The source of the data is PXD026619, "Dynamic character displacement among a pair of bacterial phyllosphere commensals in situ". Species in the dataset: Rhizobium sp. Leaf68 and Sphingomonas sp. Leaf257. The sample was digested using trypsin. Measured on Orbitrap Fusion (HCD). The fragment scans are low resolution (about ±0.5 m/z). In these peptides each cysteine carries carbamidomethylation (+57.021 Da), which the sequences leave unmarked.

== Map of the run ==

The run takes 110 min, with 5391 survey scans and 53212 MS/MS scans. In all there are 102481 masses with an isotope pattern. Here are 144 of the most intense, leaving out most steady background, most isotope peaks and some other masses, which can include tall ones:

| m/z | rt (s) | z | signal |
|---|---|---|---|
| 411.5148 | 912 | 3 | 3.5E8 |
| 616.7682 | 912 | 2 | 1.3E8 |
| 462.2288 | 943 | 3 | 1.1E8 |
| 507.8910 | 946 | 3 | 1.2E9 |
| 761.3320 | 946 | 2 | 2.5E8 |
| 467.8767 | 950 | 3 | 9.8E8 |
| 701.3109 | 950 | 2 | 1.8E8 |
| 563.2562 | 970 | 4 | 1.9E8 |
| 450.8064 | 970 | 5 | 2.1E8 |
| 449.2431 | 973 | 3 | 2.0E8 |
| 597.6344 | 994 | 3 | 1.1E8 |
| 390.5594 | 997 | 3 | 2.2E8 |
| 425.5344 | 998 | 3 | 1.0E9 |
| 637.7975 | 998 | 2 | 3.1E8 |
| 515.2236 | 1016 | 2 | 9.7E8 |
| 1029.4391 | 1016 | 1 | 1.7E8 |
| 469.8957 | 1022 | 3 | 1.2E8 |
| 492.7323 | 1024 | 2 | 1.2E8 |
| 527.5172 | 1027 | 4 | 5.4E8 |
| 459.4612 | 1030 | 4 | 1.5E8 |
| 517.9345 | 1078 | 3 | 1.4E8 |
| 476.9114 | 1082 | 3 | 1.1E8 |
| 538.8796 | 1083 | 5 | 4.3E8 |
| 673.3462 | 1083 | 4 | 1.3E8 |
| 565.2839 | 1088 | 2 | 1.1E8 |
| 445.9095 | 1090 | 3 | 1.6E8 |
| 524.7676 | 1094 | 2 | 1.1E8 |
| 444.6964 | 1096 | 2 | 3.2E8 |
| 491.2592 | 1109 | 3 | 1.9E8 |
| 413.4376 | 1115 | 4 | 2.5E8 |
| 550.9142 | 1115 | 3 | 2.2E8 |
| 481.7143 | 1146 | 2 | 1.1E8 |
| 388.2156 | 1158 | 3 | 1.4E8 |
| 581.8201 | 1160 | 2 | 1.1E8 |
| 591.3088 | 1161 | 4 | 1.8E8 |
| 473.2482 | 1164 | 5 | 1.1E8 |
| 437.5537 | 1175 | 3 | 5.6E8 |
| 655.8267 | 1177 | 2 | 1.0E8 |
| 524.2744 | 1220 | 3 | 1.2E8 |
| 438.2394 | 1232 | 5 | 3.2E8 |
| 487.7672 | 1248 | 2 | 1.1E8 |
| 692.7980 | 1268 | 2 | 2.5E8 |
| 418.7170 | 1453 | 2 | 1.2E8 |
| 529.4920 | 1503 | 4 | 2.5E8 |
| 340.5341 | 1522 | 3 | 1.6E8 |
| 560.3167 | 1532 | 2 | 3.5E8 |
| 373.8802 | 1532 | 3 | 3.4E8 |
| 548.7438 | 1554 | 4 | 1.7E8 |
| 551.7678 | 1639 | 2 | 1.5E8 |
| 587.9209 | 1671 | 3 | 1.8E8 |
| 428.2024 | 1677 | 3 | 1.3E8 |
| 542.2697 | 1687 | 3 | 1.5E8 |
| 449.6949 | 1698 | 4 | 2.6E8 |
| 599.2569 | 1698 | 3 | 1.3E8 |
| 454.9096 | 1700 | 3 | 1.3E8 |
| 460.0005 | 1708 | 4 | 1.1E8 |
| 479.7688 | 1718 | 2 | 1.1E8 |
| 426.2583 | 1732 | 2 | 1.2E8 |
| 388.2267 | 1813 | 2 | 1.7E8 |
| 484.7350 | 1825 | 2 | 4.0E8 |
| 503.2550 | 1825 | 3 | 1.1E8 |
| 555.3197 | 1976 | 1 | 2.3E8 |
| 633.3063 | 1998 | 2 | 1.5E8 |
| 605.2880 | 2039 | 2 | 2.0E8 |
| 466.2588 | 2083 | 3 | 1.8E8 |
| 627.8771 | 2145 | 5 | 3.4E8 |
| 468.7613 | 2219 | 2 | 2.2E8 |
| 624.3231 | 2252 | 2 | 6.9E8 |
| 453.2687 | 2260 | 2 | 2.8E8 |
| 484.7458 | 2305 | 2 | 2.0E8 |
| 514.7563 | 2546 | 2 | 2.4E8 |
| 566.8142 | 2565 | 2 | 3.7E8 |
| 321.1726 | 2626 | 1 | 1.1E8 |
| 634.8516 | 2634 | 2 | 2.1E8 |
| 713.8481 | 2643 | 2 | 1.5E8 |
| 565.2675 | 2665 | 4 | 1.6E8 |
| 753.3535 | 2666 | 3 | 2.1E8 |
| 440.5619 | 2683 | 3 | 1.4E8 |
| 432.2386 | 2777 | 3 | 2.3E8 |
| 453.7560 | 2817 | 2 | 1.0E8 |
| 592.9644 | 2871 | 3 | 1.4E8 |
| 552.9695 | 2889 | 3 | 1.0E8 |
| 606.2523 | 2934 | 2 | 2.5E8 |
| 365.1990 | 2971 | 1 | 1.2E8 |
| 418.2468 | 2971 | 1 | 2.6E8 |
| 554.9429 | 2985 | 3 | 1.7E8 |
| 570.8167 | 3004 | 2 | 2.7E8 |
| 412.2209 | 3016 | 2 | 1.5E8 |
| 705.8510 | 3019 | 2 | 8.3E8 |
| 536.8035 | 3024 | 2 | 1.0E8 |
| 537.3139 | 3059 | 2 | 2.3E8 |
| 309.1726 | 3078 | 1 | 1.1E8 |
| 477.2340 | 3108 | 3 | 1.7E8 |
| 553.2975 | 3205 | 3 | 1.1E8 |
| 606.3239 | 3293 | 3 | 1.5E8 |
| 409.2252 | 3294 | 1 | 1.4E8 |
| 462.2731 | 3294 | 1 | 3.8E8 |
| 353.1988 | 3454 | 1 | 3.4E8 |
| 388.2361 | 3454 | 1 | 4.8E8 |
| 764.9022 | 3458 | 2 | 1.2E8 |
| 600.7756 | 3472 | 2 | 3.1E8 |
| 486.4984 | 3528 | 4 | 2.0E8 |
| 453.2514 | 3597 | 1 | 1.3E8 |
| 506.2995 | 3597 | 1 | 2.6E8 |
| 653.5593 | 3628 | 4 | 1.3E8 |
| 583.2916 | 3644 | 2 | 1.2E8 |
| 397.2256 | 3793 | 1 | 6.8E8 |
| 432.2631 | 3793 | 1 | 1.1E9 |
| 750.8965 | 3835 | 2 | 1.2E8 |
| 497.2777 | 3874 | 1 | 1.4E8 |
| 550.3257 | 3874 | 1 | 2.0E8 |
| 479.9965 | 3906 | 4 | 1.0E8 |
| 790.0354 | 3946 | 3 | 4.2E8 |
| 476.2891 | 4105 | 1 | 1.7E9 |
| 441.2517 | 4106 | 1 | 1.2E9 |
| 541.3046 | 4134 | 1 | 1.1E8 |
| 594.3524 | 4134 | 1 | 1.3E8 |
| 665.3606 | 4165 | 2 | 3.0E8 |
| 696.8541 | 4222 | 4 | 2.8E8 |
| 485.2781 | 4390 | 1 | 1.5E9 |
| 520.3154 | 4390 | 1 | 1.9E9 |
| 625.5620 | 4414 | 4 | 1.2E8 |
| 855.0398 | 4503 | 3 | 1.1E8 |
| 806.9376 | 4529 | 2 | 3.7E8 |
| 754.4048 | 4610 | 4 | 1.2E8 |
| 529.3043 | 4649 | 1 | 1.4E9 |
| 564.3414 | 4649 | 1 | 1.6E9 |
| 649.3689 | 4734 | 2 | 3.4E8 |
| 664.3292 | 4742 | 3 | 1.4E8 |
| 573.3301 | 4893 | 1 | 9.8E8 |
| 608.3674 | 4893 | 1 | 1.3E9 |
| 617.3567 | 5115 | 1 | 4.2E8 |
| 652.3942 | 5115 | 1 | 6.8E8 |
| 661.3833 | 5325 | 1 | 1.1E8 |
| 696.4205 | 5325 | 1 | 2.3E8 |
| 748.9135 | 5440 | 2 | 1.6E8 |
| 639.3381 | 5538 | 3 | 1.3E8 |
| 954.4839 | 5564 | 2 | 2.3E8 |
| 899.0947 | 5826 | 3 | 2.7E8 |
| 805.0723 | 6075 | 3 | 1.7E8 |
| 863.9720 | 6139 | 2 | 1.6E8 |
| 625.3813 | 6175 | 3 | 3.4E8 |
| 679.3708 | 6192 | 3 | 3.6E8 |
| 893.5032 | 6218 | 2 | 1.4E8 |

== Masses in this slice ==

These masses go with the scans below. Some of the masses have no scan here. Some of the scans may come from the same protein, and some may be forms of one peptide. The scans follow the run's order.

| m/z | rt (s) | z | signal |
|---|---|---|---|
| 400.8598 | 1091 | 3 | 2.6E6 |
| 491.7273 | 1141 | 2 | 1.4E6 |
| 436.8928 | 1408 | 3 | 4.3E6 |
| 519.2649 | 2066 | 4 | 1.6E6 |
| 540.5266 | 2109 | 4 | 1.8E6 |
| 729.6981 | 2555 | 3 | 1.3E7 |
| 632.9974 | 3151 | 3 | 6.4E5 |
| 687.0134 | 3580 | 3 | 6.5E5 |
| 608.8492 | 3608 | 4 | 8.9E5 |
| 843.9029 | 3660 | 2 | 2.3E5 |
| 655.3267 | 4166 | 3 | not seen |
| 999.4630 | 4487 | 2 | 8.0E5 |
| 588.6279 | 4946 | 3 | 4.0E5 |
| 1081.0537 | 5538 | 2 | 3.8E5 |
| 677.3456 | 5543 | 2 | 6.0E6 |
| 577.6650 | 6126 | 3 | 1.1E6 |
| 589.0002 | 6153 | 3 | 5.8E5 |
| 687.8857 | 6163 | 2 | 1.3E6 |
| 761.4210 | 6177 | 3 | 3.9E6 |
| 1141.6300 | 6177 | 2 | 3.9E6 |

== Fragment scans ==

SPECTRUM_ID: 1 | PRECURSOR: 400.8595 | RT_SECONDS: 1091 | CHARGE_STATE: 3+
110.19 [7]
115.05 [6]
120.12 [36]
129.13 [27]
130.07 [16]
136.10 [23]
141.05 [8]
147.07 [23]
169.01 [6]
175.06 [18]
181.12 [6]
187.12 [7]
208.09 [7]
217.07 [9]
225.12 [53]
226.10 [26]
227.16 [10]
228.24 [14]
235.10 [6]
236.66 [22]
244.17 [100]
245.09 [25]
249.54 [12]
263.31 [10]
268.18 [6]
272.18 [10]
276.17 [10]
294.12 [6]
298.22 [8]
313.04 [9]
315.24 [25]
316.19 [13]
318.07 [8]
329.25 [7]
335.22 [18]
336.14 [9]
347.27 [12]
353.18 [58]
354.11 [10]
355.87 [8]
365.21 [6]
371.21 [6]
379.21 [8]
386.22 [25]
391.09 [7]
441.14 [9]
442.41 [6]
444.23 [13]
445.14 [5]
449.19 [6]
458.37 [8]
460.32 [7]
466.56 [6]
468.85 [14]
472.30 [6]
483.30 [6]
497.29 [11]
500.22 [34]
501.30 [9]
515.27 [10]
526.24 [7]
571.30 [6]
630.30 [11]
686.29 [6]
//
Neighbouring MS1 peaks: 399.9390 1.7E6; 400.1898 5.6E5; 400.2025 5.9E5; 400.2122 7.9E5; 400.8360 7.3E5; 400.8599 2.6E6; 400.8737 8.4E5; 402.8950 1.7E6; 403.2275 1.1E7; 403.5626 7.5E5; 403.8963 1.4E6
Ion assignments: 110.19: imm H | 120.12: imm F | 129.13: y1-H2O | 147.07: y1 | 225.12: b2 | 244.17: y2 | 298.22: y3-NH3 | 315.24: y3 | 353.18: b3 | 354.11: b3 13C | 386.22: y4 | 497.29: y5-H2O | 500.22: b4 | 501.30: b4 13C | 515.27: y5 | 571.30: b5 | 630.30: y6 | 686.29: b6
Candidate peptides:
* SHQFADEAAPK (99%)
Source protein: ATPase (N4G62_05950, A0ABU5LNQ4, Sphingomonas sanguinis)

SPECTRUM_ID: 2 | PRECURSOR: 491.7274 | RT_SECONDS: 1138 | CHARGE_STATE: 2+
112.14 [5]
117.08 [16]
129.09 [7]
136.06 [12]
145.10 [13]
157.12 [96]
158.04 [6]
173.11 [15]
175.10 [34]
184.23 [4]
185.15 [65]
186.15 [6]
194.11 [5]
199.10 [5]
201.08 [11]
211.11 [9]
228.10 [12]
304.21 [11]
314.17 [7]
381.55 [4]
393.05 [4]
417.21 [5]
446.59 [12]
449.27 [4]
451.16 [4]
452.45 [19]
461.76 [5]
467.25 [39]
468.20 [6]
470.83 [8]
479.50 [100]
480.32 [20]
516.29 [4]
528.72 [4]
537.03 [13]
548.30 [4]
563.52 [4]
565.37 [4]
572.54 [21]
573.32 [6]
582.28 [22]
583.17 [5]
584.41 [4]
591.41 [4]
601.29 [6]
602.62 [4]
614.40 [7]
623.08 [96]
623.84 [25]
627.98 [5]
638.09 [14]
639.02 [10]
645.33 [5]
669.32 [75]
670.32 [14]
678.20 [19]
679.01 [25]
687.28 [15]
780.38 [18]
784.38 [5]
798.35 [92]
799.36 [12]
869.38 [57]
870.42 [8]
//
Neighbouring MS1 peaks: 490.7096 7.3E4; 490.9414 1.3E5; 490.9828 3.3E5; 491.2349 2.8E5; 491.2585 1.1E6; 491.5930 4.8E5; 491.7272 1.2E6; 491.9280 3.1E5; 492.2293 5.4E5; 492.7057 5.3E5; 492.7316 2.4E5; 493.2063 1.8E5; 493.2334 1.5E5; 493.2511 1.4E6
Ion assignments: 136.06: imm Y | 157.12: a2 | 175.10: y1 | 185.15: b2 | 304.21: y2 | 314.17: b3 | 449.27: y3-H2O | 467.25: y3 | 468.20: y3 13C | 516.29: b5 | 582.28: y4 | 583.17: y4 13C | 669.32: y5 | 670.32: y5 13C | 780.38: y6-H2O or a7 | 798.35: y6 | 799.36: y6 13C | 869.38: y7 | 870.42: y7 13C
Candidate peptides:
* LAESDYER (99%)
Source protein: GTPase HflX (hflX, A0ABU5LL01, Sphingomonas sanguinis)

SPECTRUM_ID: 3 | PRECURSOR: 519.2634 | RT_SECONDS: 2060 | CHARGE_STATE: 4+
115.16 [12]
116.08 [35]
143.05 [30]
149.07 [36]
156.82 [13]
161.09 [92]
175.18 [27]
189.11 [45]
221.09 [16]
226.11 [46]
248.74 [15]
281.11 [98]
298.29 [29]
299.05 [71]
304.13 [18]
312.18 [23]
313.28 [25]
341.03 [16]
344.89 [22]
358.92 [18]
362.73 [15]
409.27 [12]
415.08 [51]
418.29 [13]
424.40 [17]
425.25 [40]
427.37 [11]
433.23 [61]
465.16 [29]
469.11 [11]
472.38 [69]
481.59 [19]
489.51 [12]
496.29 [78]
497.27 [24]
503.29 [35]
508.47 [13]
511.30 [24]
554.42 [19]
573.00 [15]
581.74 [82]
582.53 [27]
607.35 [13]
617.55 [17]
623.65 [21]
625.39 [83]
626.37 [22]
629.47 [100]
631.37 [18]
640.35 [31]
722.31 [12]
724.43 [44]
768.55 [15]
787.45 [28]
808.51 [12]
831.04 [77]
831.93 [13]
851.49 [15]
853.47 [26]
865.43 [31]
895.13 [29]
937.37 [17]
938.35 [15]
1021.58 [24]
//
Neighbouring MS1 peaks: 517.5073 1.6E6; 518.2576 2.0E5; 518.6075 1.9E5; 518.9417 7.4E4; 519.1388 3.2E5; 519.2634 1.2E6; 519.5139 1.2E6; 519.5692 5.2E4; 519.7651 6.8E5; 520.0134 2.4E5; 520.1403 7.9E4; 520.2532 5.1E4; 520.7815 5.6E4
Ion assignments: 156.82: y2²⁺ | 161.09: a2 | 175.18: y1 | 189.11: b2 | 248.74: y4²⁺ | 312.18: y2 | 313.28: y5²⁺ | 362.73: y6²⁺ | 425.25: y3 | 427.37: y7²⁺ | 496.29: y4 | 497.27: y4 13C | 511.30: y9²⁺ | 607.35: y5-H2O | 625.39: y5 | 626.37: y5 13C | 629.47: y17³⁺ | 724.43: y6 | 787.45: y14²⁺ | 831.04: y15²⁺ | 851.49: b8 | 853.47: y7 | 895.13: y16²⁺ | 1021.58: y9
Candidate peptides:
* TSPQSPRPSDPAEVEALHR (99%)
Source protein: Ribosomal silencing factor RsfS (rsfS, A0ABU5LLX4, Sphingomonas sanguinis)

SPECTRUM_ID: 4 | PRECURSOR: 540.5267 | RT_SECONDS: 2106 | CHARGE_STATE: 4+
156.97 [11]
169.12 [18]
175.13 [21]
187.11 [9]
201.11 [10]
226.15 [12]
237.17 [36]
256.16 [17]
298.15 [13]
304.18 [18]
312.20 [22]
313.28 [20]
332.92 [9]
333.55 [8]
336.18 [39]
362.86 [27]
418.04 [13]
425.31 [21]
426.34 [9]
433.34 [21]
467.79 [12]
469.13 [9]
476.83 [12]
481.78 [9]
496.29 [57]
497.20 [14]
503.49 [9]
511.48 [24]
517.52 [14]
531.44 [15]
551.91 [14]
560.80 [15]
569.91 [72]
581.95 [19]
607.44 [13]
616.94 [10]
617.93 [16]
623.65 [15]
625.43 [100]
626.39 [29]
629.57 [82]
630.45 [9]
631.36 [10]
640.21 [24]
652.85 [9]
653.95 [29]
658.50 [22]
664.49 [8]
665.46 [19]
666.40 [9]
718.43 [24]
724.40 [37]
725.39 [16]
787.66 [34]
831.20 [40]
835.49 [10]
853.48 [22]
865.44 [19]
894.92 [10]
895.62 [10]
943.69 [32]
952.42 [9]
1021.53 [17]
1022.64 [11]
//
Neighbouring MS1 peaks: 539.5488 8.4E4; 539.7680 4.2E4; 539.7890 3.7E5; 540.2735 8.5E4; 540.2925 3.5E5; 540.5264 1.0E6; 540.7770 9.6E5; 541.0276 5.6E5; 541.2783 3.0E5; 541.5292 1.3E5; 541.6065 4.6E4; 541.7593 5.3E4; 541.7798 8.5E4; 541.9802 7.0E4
Ion assignments: nothing assigned
Candidate peptides: no peptide assigned

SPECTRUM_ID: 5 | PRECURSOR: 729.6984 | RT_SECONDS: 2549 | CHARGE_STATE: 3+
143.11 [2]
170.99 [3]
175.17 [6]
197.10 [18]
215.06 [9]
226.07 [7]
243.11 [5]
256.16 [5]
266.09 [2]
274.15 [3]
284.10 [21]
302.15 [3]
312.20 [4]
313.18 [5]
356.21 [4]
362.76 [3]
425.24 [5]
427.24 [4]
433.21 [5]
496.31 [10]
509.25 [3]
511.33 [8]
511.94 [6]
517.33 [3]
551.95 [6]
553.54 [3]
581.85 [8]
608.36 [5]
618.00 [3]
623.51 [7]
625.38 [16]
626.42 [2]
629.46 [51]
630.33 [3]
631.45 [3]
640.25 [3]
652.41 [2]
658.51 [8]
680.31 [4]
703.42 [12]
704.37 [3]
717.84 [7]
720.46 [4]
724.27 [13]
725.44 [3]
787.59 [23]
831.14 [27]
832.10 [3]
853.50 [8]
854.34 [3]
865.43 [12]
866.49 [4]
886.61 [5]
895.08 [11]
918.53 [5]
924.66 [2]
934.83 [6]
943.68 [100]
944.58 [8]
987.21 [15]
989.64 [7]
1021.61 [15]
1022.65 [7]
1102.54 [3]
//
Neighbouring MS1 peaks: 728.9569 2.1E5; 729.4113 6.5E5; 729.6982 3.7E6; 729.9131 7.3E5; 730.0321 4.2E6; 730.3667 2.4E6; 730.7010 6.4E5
Relative to scan 3, the neutral mass is about 113.05 Da heavier. The peaks in common include that scan's y7, y7²⁺, y9, y9²⁺, y14²⁺, y15²⁺, y16²⁺ and y17³⁺. Shifted by that mass: scan 3's b2 to 302.15 (b3 here).
Ion assignments: 175.17: y1 | 197.10: b2-H2O | 215.06: b2 | 274.15: a3 | 284.10: b3-H2O | 302.15: b3 | 312.20: y2 | 313.18: y5²⁺ | 362.76: y6²⁺ | 425.24: y3 | 427.24: y7²⁺ | 496.31: y4 | 509.25: b5-H2O | 511.33: y9²⁺ | 608.36: y5-NH3 | 625.38: y5 | 626.42: y5 13C | 629.46: y17³⁺ | 658.51: y18³⁺ | 787.59: y14²⁺ | 831.14: y15²⁺ | 853.50: y7 | 854.34: y7 13C | 895.08: y16²⁺ | 943.68: y17²⁺ | 987.21: y18²⁺ | 1021.61: y9 | 1022.65: y9 13C
Candidate peptides:
* [Acetyl]-ATSPQSPRPSDPAEVEALHR (99%)
Source protein: Ribosomal silencing factor RsfS (rsfS, A0ABU5LLX4, Sphingomonas sanguinis)

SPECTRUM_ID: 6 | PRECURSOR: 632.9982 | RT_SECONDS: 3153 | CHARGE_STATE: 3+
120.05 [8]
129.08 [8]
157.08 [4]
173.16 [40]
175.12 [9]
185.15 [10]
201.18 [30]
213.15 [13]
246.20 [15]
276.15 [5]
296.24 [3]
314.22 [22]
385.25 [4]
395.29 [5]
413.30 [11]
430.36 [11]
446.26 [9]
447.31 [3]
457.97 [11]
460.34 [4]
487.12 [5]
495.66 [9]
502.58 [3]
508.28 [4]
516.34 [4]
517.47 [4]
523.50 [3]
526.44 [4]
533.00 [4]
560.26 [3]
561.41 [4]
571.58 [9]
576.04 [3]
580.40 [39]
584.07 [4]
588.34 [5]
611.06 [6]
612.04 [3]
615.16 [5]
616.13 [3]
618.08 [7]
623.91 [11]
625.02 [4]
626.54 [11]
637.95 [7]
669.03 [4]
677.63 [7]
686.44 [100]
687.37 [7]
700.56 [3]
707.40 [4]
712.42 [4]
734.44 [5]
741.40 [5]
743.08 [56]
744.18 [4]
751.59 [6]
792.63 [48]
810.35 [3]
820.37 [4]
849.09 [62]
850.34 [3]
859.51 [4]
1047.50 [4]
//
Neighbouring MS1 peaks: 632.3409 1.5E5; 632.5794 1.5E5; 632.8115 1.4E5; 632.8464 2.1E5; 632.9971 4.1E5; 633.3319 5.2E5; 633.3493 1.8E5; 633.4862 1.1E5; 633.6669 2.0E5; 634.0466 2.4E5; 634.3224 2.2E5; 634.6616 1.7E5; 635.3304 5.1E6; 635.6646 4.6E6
Ion assignments: 157.08: y1-H2O | 173.16: a2 | 175.12: y1 | 201.18: b2 | 246.20: y2 | 296.24: b3-H2O | 314.22: b3 | 385.25: a4 | 395.29: b4-H2O | 413.30: b4 | 430.36: y8²⁺ | 446.26: y4 | 447.31: y4 13C | 457.97: y13³⁺ | 495.66: y14³⁺ | 516.34: y10²⁺ | 526.44: b5 | 561.41: y5 | 571.58: y11-H2O²⁺ | 580.40: y11²⁺ | 637.95: y12²⁺ | 669.03: b13²⁺ | 686.44: y13²⁺ | 743.08: y14²⁺ | 792.63: y15²⁺ | 849.09: y16²⁺ | 859.51: y8
Candidate peptides:
* TVIVLPDQGDAARDAEAR (99%)
Source protein: a variant or close relative of GTPase HflX (hflX, A0ABU5LL01, Sphingomonas sanguinis)

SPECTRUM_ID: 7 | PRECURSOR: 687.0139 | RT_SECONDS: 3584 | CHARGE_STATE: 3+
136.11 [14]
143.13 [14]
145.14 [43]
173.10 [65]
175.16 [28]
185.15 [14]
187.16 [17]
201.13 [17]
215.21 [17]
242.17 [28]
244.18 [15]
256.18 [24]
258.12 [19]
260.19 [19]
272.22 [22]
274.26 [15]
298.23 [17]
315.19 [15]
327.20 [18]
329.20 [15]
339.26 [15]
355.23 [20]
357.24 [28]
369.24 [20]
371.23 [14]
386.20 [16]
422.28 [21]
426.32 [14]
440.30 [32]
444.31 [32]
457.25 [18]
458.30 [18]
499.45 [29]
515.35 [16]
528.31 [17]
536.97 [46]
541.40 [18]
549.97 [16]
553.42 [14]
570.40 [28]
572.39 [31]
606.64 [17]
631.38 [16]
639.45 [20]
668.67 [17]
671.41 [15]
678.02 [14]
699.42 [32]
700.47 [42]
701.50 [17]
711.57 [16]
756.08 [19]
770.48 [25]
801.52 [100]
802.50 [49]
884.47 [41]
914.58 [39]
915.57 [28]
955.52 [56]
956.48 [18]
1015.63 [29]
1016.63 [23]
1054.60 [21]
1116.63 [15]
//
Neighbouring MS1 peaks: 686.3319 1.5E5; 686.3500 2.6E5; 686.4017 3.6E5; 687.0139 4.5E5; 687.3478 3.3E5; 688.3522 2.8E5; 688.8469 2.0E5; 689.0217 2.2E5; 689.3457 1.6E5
Ion assignments: nothing assigned
Candidate peptides: not identified

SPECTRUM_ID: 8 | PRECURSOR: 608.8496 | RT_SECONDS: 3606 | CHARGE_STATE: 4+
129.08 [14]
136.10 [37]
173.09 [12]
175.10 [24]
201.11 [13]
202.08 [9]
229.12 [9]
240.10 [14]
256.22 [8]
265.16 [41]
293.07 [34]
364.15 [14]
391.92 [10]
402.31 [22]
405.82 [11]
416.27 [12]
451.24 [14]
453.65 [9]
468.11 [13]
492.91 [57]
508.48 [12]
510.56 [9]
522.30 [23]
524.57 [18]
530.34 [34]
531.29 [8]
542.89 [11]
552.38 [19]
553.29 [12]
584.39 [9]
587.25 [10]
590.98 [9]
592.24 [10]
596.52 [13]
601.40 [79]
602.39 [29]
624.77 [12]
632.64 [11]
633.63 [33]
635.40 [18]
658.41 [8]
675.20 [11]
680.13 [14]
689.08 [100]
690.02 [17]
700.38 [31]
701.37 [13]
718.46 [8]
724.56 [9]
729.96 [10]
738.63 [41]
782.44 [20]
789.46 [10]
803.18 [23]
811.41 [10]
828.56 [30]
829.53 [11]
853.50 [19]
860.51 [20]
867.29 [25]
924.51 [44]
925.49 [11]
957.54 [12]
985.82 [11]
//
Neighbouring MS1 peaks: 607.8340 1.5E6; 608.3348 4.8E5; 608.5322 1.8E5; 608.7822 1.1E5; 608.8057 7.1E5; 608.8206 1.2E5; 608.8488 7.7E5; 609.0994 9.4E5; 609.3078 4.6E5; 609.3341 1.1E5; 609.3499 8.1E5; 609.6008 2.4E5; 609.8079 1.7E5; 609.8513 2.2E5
Ion assignments: 175.10: y1 | 256.22: b2 | 402.31: y3 | 468.11: b9²⁺ | 492.91: b15³⁺ | 524.57: b10²⁺ | 530.34: y4 | 531.29: y4 13C | 552.38: b5 | 584.39: y5-NH3 | 596.52: b12²⁺ | 601.40: y5 | 602.39: y5 13C | 689.08: b14²⁺ | 700.38: y6 | 701.37: y6 13C | 738.63: b15²⁺ | 803.18: b16²⁺ | 828.56: y7 | 829.53: y7 13C | 867.29: b17²⁺ | 957.54: y8
Candidate peptides:
* VRAPKPATLIGSGQVEQVAQQVR (99%)
Source protein: GTPase HflX (hflX, A0ABU5LL01, Sphingomonas sanguinis)

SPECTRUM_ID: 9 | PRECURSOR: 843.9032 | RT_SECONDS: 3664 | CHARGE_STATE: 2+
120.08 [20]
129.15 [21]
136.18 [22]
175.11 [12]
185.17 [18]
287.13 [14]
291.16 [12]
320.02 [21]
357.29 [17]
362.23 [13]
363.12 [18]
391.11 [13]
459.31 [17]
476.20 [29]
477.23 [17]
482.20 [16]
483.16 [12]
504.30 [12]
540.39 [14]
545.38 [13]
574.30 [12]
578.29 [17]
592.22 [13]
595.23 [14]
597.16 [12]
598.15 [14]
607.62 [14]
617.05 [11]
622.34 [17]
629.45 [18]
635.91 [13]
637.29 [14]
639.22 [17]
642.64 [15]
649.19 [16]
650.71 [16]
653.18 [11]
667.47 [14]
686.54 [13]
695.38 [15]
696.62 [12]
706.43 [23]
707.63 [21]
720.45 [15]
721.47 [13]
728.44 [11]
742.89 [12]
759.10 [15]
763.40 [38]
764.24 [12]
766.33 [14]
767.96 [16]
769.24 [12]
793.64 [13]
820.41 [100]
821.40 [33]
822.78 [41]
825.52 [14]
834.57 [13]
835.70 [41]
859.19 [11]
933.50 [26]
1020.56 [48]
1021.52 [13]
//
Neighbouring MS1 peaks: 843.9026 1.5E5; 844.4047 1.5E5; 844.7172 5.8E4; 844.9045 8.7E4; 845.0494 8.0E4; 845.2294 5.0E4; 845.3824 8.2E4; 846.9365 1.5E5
Ion assignments: 120.08: imm F | 129.15: y1-H2O | 136.18: imm Y | 185.17: b2 | 291.16: y3 | 357.29: b4 | 362.23: y4 | 476.20: a5 | 477.23: y5 | 504.30: b5 | 578.29: y6 | 667.47: b6 | 706.43: y8 | 763.40: y9 | 764.24: y9 13C | 820.41: y10 | 821.40: y10 13C | 933.50: y11 | 1020.56: y12 | 1021.52: y12 13C
Candidate peptides:
* LADGFYSLGGGATDASGK (99%)
Source protein: Gluconolaconase (N4G62_00180, A0ABU5LKI7, Sphingomonas sanguinis)

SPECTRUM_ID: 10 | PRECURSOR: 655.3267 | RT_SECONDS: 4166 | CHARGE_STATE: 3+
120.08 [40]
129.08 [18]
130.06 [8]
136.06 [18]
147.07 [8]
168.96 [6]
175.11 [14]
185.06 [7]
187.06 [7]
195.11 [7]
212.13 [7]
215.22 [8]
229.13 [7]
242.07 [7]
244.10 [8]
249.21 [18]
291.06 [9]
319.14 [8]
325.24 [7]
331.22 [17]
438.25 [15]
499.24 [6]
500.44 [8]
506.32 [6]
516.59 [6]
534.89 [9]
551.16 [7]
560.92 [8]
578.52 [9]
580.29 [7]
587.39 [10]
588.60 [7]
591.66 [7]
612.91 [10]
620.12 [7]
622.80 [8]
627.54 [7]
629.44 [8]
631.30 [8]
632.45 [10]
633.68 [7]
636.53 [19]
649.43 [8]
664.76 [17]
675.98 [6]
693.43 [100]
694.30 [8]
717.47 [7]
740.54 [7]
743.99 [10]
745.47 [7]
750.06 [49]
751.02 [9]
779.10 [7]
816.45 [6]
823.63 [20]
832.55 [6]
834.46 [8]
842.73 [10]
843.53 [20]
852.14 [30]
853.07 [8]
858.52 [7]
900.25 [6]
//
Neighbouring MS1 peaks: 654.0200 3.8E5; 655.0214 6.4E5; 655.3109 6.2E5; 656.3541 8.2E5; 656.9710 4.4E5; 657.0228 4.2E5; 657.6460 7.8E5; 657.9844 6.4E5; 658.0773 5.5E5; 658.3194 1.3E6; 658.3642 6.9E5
Ion assignments: 120.08: imm F | 175.11: y1 | 244.10: b3-H2O | 319.14: b4 | 331.22: y2 | 499.24: y4-H2O | 500.44: y14³⁺ or y4-NH3 | 649.43: precursor-H2O³⁺ | 664.76: y12²⁺ | 693.43: b8 or y13²⁺ | 750.06: y14²⁺ | 823.63: y15²⁺ | 852.14: y16²⁺
Candidate peptides:
* GGFGFLGGPGETQIEADRR (90%)
Source protein: GTPase HflX (hflX, A0ABU5LL01, Sphingomonas sanguinis)

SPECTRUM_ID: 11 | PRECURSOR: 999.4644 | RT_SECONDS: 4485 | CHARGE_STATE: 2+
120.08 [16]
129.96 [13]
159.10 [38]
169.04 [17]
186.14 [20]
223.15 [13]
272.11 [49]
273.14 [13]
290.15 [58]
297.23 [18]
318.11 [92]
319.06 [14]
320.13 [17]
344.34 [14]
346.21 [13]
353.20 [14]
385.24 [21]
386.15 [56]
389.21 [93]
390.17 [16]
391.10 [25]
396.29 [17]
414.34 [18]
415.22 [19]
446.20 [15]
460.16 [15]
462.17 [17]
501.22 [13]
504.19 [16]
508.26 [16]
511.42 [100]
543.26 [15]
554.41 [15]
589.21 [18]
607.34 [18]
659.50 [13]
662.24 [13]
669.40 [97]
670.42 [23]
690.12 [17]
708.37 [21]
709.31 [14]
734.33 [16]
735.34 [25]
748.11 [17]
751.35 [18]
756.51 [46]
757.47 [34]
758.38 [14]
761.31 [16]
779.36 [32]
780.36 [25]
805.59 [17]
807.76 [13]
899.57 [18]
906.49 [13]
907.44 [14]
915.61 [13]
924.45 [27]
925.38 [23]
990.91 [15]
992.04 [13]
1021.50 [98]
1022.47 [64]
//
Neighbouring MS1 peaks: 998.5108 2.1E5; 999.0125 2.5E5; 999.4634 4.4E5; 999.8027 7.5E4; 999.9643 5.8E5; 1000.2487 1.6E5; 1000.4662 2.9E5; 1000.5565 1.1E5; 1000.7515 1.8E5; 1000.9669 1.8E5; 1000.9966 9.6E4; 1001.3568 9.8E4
Ion assignments: 120.08: imm F | 159.10: imm W | 290.15: a2 | 318.11: b2 | 386.15: y3 | 389.21: b3 | 390.17: b3 13C | 501.22: y4 | 508.26: a4 | 511.42: y10²⁺ | 669.40: y6 | 670.42: y6 13C | 708.37: b6 | 751.35: a7 | 756.51: y7 | 761.31: b7-H2O | 779.36: b7 | 805.59: y16²⁺ | 906.49: y9-H2O | 907.44: y9-NH3 | 924.45: y9 | 1021.50: y10 | 1022.47: y10 13C
Candidate peptides:
* MWAFGDAPTPPASPADRNP (99%)
Source protein: Ribosomal silencing factor RsfS (rsfS, A0ABU5LLX4, Sphingomonas sanguinis)

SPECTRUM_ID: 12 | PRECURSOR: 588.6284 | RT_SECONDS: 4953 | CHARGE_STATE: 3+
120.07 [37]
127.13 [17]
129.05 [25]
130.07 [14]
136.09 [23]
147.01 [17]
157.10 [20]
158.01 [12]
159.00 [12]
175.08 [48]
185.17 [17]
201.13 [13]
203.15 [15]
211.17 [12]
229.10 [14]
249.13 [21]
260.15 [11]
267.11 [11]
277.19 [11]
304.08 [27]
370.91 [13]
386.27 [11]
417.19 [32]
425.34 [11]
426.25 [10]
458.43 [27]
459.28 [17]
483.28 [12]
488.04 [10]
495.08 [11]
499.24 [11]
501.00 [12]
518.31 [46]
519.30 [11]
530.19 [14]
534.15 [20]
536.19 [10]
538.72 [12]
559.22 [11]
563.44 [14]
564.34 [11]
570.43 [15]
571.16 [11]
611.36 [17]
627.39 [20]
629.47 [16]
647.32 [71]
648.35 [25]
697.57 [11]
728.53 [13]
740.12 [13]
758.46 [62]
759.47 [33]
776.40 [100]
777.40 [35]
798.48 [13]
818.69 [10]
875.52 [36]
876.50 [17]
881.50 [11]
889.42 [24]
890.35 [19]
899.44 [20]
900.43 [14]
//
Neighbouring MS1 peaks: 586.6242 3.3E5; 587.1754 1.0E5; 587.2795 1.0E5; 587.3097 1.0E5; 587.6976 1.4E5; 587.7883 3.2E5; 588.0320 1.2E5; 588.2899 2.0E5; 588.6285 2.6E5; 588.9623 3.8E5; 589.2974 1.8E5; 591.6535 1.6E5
Ion assignments: 136.09: b3²⁺ | 157.10: y1-H2O | 175.08: y1 | 229.10: b5²⁺ | 304.08: y2 | 386.27: b4 | 417.19: y3 | 518.31: y4 | 519.30: y4 13C | 559.22: b11²⁺ or y15-H2O³⁺ | 627.39: b7 | 647.32: y5 | 648.35: y5 13C | 758.46: b8 | 759.47: b8 13C | 776.40: y6 | 777.40: y6 13C | 875.52: y7 | 876.50: y7 13C | 889.42: b9
Candidate peptides:
* AKADALGMMVEETIER (99%)
Source protein: ATPase (N4G62_05950, A0ABU5LNQ4, Sphingomonas sanguinis)

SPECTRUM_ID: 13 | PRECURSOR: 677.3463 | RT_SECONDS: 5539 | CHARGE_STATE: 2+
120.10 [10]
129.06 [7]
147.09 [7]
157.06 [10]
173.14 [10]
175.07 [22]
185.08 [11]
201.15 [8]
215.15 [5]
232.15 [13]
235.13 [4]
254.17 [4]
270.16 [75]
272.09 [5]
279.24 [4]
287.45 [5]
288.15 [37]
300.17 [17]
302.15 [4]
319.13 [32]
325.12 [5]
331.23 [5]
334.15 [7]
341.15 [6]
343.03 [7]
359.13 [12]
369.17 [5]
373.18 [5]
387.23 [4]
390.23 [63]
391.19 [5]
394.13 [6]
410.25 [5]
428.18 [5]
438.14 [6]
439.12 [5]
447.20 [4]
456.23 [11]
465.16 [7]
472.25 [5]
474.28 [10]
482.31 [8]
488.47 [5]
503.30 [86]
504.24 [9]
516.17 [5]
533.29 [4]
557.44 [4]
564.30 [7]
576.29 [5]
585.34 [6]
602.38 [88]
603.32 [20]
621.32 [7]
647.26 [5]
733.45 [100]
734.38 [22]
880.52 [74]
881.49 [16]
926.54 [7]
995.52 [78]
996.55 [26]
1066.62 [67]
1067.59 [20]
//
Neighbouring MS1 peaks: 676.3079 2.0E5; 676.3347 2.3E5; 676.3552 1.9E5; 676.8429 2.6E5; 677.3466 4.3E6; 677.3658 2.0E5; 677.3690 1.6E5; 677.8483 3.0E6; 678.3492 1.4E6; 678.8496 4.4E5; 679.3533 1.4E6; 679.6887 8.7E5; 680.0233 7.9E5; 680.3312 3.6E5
Ion assignments: 120.10: imm F | 147.09: a2 | 157.06: b2-H2O | 175.07: b2 or y1 | 215.15: y2-NH3 | 232.15: y2 | 270.16: b3-H2O | 288.15: b3 | 319.13: y3 | 331.23: a4 | 341.15: b4-H2O | 359.13: b4 | 373.18: y4-NH3 | 390.23: y4 | 391.19: y4 13C | 456.23: b5-H2O | 474.28: b5 | 503.30: y5 | 504.24: y5 13C | 585.34: y6-NH3 | 602.38: y6 | 621.32: b6 | 733.45: y7 | 880.52: y8 | 881.49: y8 13C | 995.52: y9 | 996.55: y9 13C | 1066.62: y10 | 1067.59: y10 13C
Candidate peptides:
* SSIADFMVIASGR (99%)
Source protein: Ribosomal silencing factor RsfS (rsfS, A0ABU5LLX4, Sphingomonas sanguinis)

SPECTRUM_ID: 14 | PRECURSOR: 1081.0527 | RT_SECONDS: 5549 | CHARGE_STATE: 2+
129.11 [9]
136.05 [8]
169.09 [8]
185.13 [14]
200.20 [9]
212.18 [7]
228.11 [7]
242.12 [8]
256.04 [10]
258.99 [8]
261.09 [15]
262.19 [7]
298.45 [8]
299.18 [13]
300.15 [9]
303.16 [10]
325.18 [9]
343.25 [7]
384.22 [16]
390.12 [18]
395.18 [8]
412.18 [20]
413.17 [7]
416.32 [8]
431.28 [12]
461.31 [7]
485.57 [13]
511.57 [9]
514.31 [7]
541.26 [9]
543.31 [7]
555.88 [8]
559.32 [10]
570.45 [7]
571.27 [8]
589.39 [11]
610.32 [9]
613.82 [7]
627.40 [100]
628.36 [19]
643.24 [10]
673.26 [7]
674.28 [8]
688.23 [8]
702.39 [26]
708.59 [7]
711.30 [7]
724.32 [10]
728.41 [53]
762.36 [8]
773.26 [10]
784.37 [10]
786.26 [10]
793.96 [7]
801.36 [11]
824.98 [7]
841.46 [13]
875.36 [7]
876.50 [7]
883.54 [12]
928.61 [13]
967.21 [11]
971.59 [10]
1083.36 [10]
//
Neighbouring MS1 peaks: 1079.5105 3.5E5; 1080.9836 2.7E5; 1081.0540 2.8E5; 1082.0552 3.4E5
Ion assignments: 261.09: b2 | 303.16: y2 | 390.12: b3 | 431.28: y3 | 461.31: b4 | 571.27: b5-H2O | 610.32: y5-NH3 | 627.40: y5 | 628.36: y5 13C | 674.28: a6 | 702.39: b6 | 711.30: y6-NH3 | 728.41: y6 | 784.37: b7-NH3 | 801.36: b7 | 841.46: y7 | 883.54: b8-NH3 | 928.61: y8
Candidate peptides:
* MEEAQLVVFDASLTPVQQR (99%)
Source protein: GTPase HflX (hflX, A0ABU5LL01, Sphingomonas sanguinis)

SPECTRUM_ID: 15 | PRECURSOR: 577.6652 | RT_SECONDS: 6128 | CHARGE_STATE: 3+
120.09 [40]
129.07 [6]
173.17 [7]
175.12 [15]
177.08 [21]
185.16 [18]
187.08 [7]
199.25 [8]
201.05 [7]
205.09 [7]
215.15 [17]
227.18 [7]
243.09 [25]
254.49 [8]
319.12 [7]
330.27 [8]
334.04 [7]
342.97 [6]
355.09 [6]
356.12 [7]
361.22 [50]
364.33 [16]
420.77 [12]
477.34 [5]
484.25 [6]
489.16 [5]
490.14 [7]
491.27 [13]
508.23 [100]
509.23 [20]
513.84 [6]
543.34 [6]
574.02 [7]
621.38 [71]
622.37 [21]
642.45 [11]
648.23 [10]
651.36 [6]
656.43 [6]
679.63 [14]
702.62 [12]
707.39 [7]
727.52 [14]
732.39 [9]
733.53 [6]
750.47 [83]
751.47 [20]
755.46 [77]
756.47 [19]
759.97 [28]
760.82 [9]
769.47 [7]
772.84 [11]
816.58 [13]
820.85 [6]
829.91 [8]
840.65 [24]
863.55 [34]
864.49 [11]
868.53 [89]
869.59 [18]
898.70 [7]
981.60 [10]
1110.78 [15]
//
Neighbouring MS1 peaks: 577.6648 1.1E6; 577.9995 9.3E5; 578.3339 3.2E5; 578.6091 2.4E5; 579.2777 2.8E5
Ion assignments: 120.09: imm F | 175.12: y1 | 185.16: a2 | 361.22: y3 | 484.25: b4 | 491.27: y4-NH3 or b9²⁺ | 508.23: y4 | 509.23: y4 13C | 574.02: y10²⁺ | 621.38: y5 | 622.37: y5 13C | 642.45: b6 | 702.62: y12²⁺ | 732.39: y6-H2O | 750.47: y6 | 751.47: y6 13C | 755.46: b7 | 756.47: b7 13C | 759.97: y13²⁺ | 816.58: y14²⁺ | 863.55: y7 | 864.49: y7 13C | 868.53: b8 | 869.59: b8 13C | 981.60: b9 | 1110.78: b10
Candidate peptides:
* VIDRTGLILEIFGER (99%)
Source protein: GTPase HflX (hflX, A0ABU5LL01, Sphingomonas sanguinis)

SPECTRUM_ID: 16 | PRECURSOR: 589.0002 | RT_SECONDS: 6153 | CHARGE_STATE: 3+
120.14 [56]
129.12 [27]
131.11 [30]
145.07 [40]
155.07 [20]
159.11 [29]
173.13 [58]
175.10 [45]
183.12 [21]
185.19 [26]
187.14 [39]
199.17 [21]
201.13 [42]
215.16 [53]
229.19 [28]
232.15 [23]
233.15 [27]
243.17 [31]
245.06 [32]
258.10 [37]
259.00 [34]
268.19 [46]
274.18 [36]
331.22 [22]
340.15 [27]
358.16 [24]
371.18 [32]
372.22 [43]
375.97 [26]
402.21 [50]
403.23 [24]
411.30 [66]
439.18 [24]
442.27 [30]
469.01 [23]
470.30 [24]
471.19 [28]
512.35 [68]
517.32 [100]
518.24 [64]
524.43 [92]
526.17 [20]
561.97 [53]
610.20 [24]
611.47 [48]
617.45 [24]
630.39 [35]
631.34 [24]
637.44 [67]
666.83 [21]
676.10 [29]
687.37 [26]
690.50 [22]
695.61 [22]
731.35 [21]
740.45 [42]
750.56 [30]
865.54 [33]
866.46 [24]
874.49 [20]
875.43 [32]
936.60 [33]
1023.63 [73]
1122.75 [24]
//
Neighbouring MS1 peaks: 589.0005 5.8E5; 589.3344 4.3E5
Ion assignments: 145.07: a2 | 155.07: b2-H2O | 173.13: b2 | 175.10: y1 | 268.19: b3-H2O | 274.18: y2 | 375.97: y6²⁺ | 411.30: y3 | 469.01: y8²⁺ | 512.35: y9²⁺ | 524.43: y4 | 561.97: y10²⁺ | 611.47: y11²⁺ | 637.44: y5 | 676.10: y12²⁺ | 740.45: y13²⁺ | 750.56: y6 | 865.54: y7 | 866.46: y7 13C | 936.60: y8 | 1023.63: y9 | 1122.75: y10
Candidate peptides:
* ATLEEVVSADLLIHVR (99%)
Source protein: GTPase HflX (hflX, A0ABU5LL01, Sphingomonas sanguinis)

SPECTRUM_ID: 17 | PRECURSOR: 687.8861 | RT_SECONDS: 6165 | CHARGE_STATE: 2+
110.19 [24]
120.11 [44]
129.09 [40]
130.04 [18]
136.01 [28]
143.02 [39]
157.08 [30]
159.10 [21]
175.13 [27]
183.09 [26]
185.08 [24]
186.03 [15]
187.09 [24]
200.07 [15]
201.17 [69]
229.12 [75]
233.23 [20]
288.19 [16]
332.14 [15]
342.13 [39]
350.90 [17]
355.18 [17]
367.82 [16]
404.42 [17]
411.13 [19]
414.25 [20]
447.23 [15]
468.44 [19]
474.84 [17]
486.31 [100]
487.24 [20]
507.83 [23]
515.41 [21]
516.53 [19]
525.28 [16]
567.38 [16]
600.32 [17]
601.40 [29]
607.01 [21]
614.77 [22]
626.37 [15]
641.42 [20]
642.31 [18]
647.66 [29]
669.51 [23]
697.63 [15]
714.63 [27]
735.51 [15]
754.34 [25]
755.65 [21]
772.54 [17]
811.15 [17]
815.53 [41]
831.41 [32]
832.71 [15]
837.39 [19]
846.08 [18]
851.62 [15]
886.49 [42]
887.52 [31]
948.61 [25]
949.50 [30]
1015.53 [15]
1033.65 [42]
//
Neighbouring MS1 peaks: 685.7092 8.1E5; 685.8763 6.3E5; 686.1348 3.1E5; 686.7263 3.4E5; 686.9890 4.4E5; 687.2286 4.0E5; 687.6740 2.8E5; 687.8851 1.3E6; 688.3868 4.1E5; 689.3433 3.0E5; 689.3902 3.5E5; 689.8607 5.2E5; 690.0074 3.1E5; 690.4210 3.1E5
Ion assignments: 120.11: imm F | 157.08: y1-H2O | 175.13: y1 | 201.17: a2 | 229.12: b2 | 288.19: y2 | 342.13: b3 | 486.31: y4 | 487.24: y4 13C | 601.40: y5 | 815.53: y7 | 886.49: y8 | 1015.53: y9-H2O | 1033.65: y9
Candidate peptides:
* DLLFATLDPTLR (99%)
Source protein: GTPase HflX (hflX, A0ABU5LL01, Sphingomonas sanguinis)

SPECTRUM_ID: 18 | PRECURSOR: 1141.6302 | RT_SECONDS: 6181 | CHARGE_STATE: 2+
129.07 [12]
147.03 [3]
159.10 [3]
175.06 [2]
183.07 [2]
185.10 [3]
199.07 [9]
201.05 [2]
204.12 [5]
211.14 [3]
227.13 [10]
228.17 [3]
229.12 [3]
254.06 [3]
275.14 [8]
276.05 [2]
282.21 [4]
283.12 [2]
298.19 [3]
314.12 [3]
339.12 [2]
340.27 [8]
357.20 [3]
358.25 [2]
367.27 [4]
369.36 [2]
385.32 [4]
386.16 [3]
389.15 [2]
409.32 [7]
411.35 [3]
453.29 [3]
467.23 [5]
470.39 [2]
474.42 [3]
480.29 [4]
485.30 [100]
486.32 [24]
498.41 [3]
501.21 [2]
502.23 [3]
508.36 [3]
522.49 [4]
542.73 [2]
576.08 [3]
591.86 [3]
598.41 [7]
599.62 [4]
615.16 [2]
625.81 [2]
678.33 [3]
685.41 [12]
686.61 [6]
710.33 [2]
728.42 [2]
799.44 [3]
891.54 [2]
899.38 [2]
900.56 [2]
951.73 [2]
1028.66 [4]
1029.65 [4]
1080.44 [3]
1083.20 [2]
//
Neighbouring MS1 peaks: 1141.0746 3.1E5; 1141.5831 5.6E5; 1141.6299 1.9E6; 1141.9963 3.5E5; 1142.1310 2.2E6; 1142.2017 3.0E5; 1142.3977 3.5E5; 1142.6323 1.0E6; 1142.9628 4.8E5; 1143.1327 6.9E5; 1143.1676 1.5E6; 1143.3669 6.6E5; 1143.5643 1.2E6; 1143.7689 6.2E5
Ion assignments: 129.07: y1-H2O | 147.03: y1 | 199.07: a2 | 204.12: y2 | 227.13: b2 | 275.14: y3 | 340.27: b3 | 411.35: b4 | 470.39: a5 | 480.29: b5-H2O | 485.30: y5 | 486.32: y5 13C | 498.41: b5 | 598.41: y6 | 685.41: y7
Candidate peptides:
* LILASLDDDQAVETISIPLAGK (99%)
Source protein: Ribosomal silencing factor RsfS (rsfS, A0ABU5LLX4, Sphingomonas sanguinis)

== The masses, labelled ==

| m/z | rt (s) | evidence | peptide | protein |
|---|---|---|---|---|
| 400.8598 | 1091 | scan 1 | SHQFADEAAPK | ATPase (A0ABU5LNQ4) |
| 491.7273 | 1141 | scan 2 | LAESDYER | hflX |
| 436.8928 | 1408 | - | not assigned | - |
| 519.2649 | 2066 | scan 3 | TSPQSPRPSDPAEVEALHR | rsfS |
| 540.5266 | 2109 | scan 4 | not assigned | - |
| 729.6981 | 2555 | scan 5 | [Acetyl]-ATSPQSPRPSDPAEVEALHR | rsfS |
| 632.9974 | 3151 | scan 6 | TVIVLPDQGDAARDAEAR | a variant or close relative of hflX |
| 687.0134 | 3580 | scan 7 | not assigned | - |
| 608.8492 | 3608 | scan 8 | VRAPKPATLIGSGQVEQVAQQVR | hflX |
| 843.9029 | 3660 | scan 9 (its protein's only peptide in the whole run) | LADGFYSLGGGATDASGK | Gluconolaconase (A0ABU5LKI7) (rests on one peptide) |
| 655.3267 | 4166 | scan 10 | GGFGFLGGPGETQIEADRR | hflX |
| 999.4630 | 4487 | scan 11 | MWAFGDAPTPPASPADRNP | rsfS |
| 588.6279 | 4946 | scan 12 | AKADALGMMVEETIER | ATPase (A0ABU5LNQ4) |
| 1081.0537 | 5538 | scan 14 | MEEAQLVVFDASLTPVQQR | hflX |
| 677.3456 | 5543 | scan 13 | SSIADFMVIASGR | rsfS |
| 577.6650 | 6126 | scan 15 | VIDRTGLILEIFGER | hflX |
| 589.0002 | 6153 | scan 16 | ATLEEVVSADLLIHVR | hflX |
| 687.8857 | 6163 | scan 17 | DLLFATLDPTLR | hflX |
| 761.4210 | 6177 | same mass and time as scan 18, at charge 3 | LILASLDDDQAVETISIPLAGK | rsfS |
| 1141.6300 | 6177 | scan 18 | LILASLDDDQAVETISIPLAGK | rsfS |

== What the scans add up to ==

- Scans 1 and 12: 2 peptides of ATPase (N4G62_05950, A0ABU5LNQ4, Sphingomonas sanguinis). These scans cover residues 519-545 of its 772 residues.
- Scans 2, 6, 8, 10, 14, 15, 16 and 17: 8 peptides of GTPase HflX (hflX, A0ABU5LL01, Sphingomonas sanguinis) or of its close relatives.
- Scans 3, 5, 11, 13 and 18: 5 peptides of Ribosomal silencing factor RsfS (rsfS, A0ABU5LLX4, Sphingomonas sanguinis). These scans cover residues 2-56 and 116-134 of its 134 residues.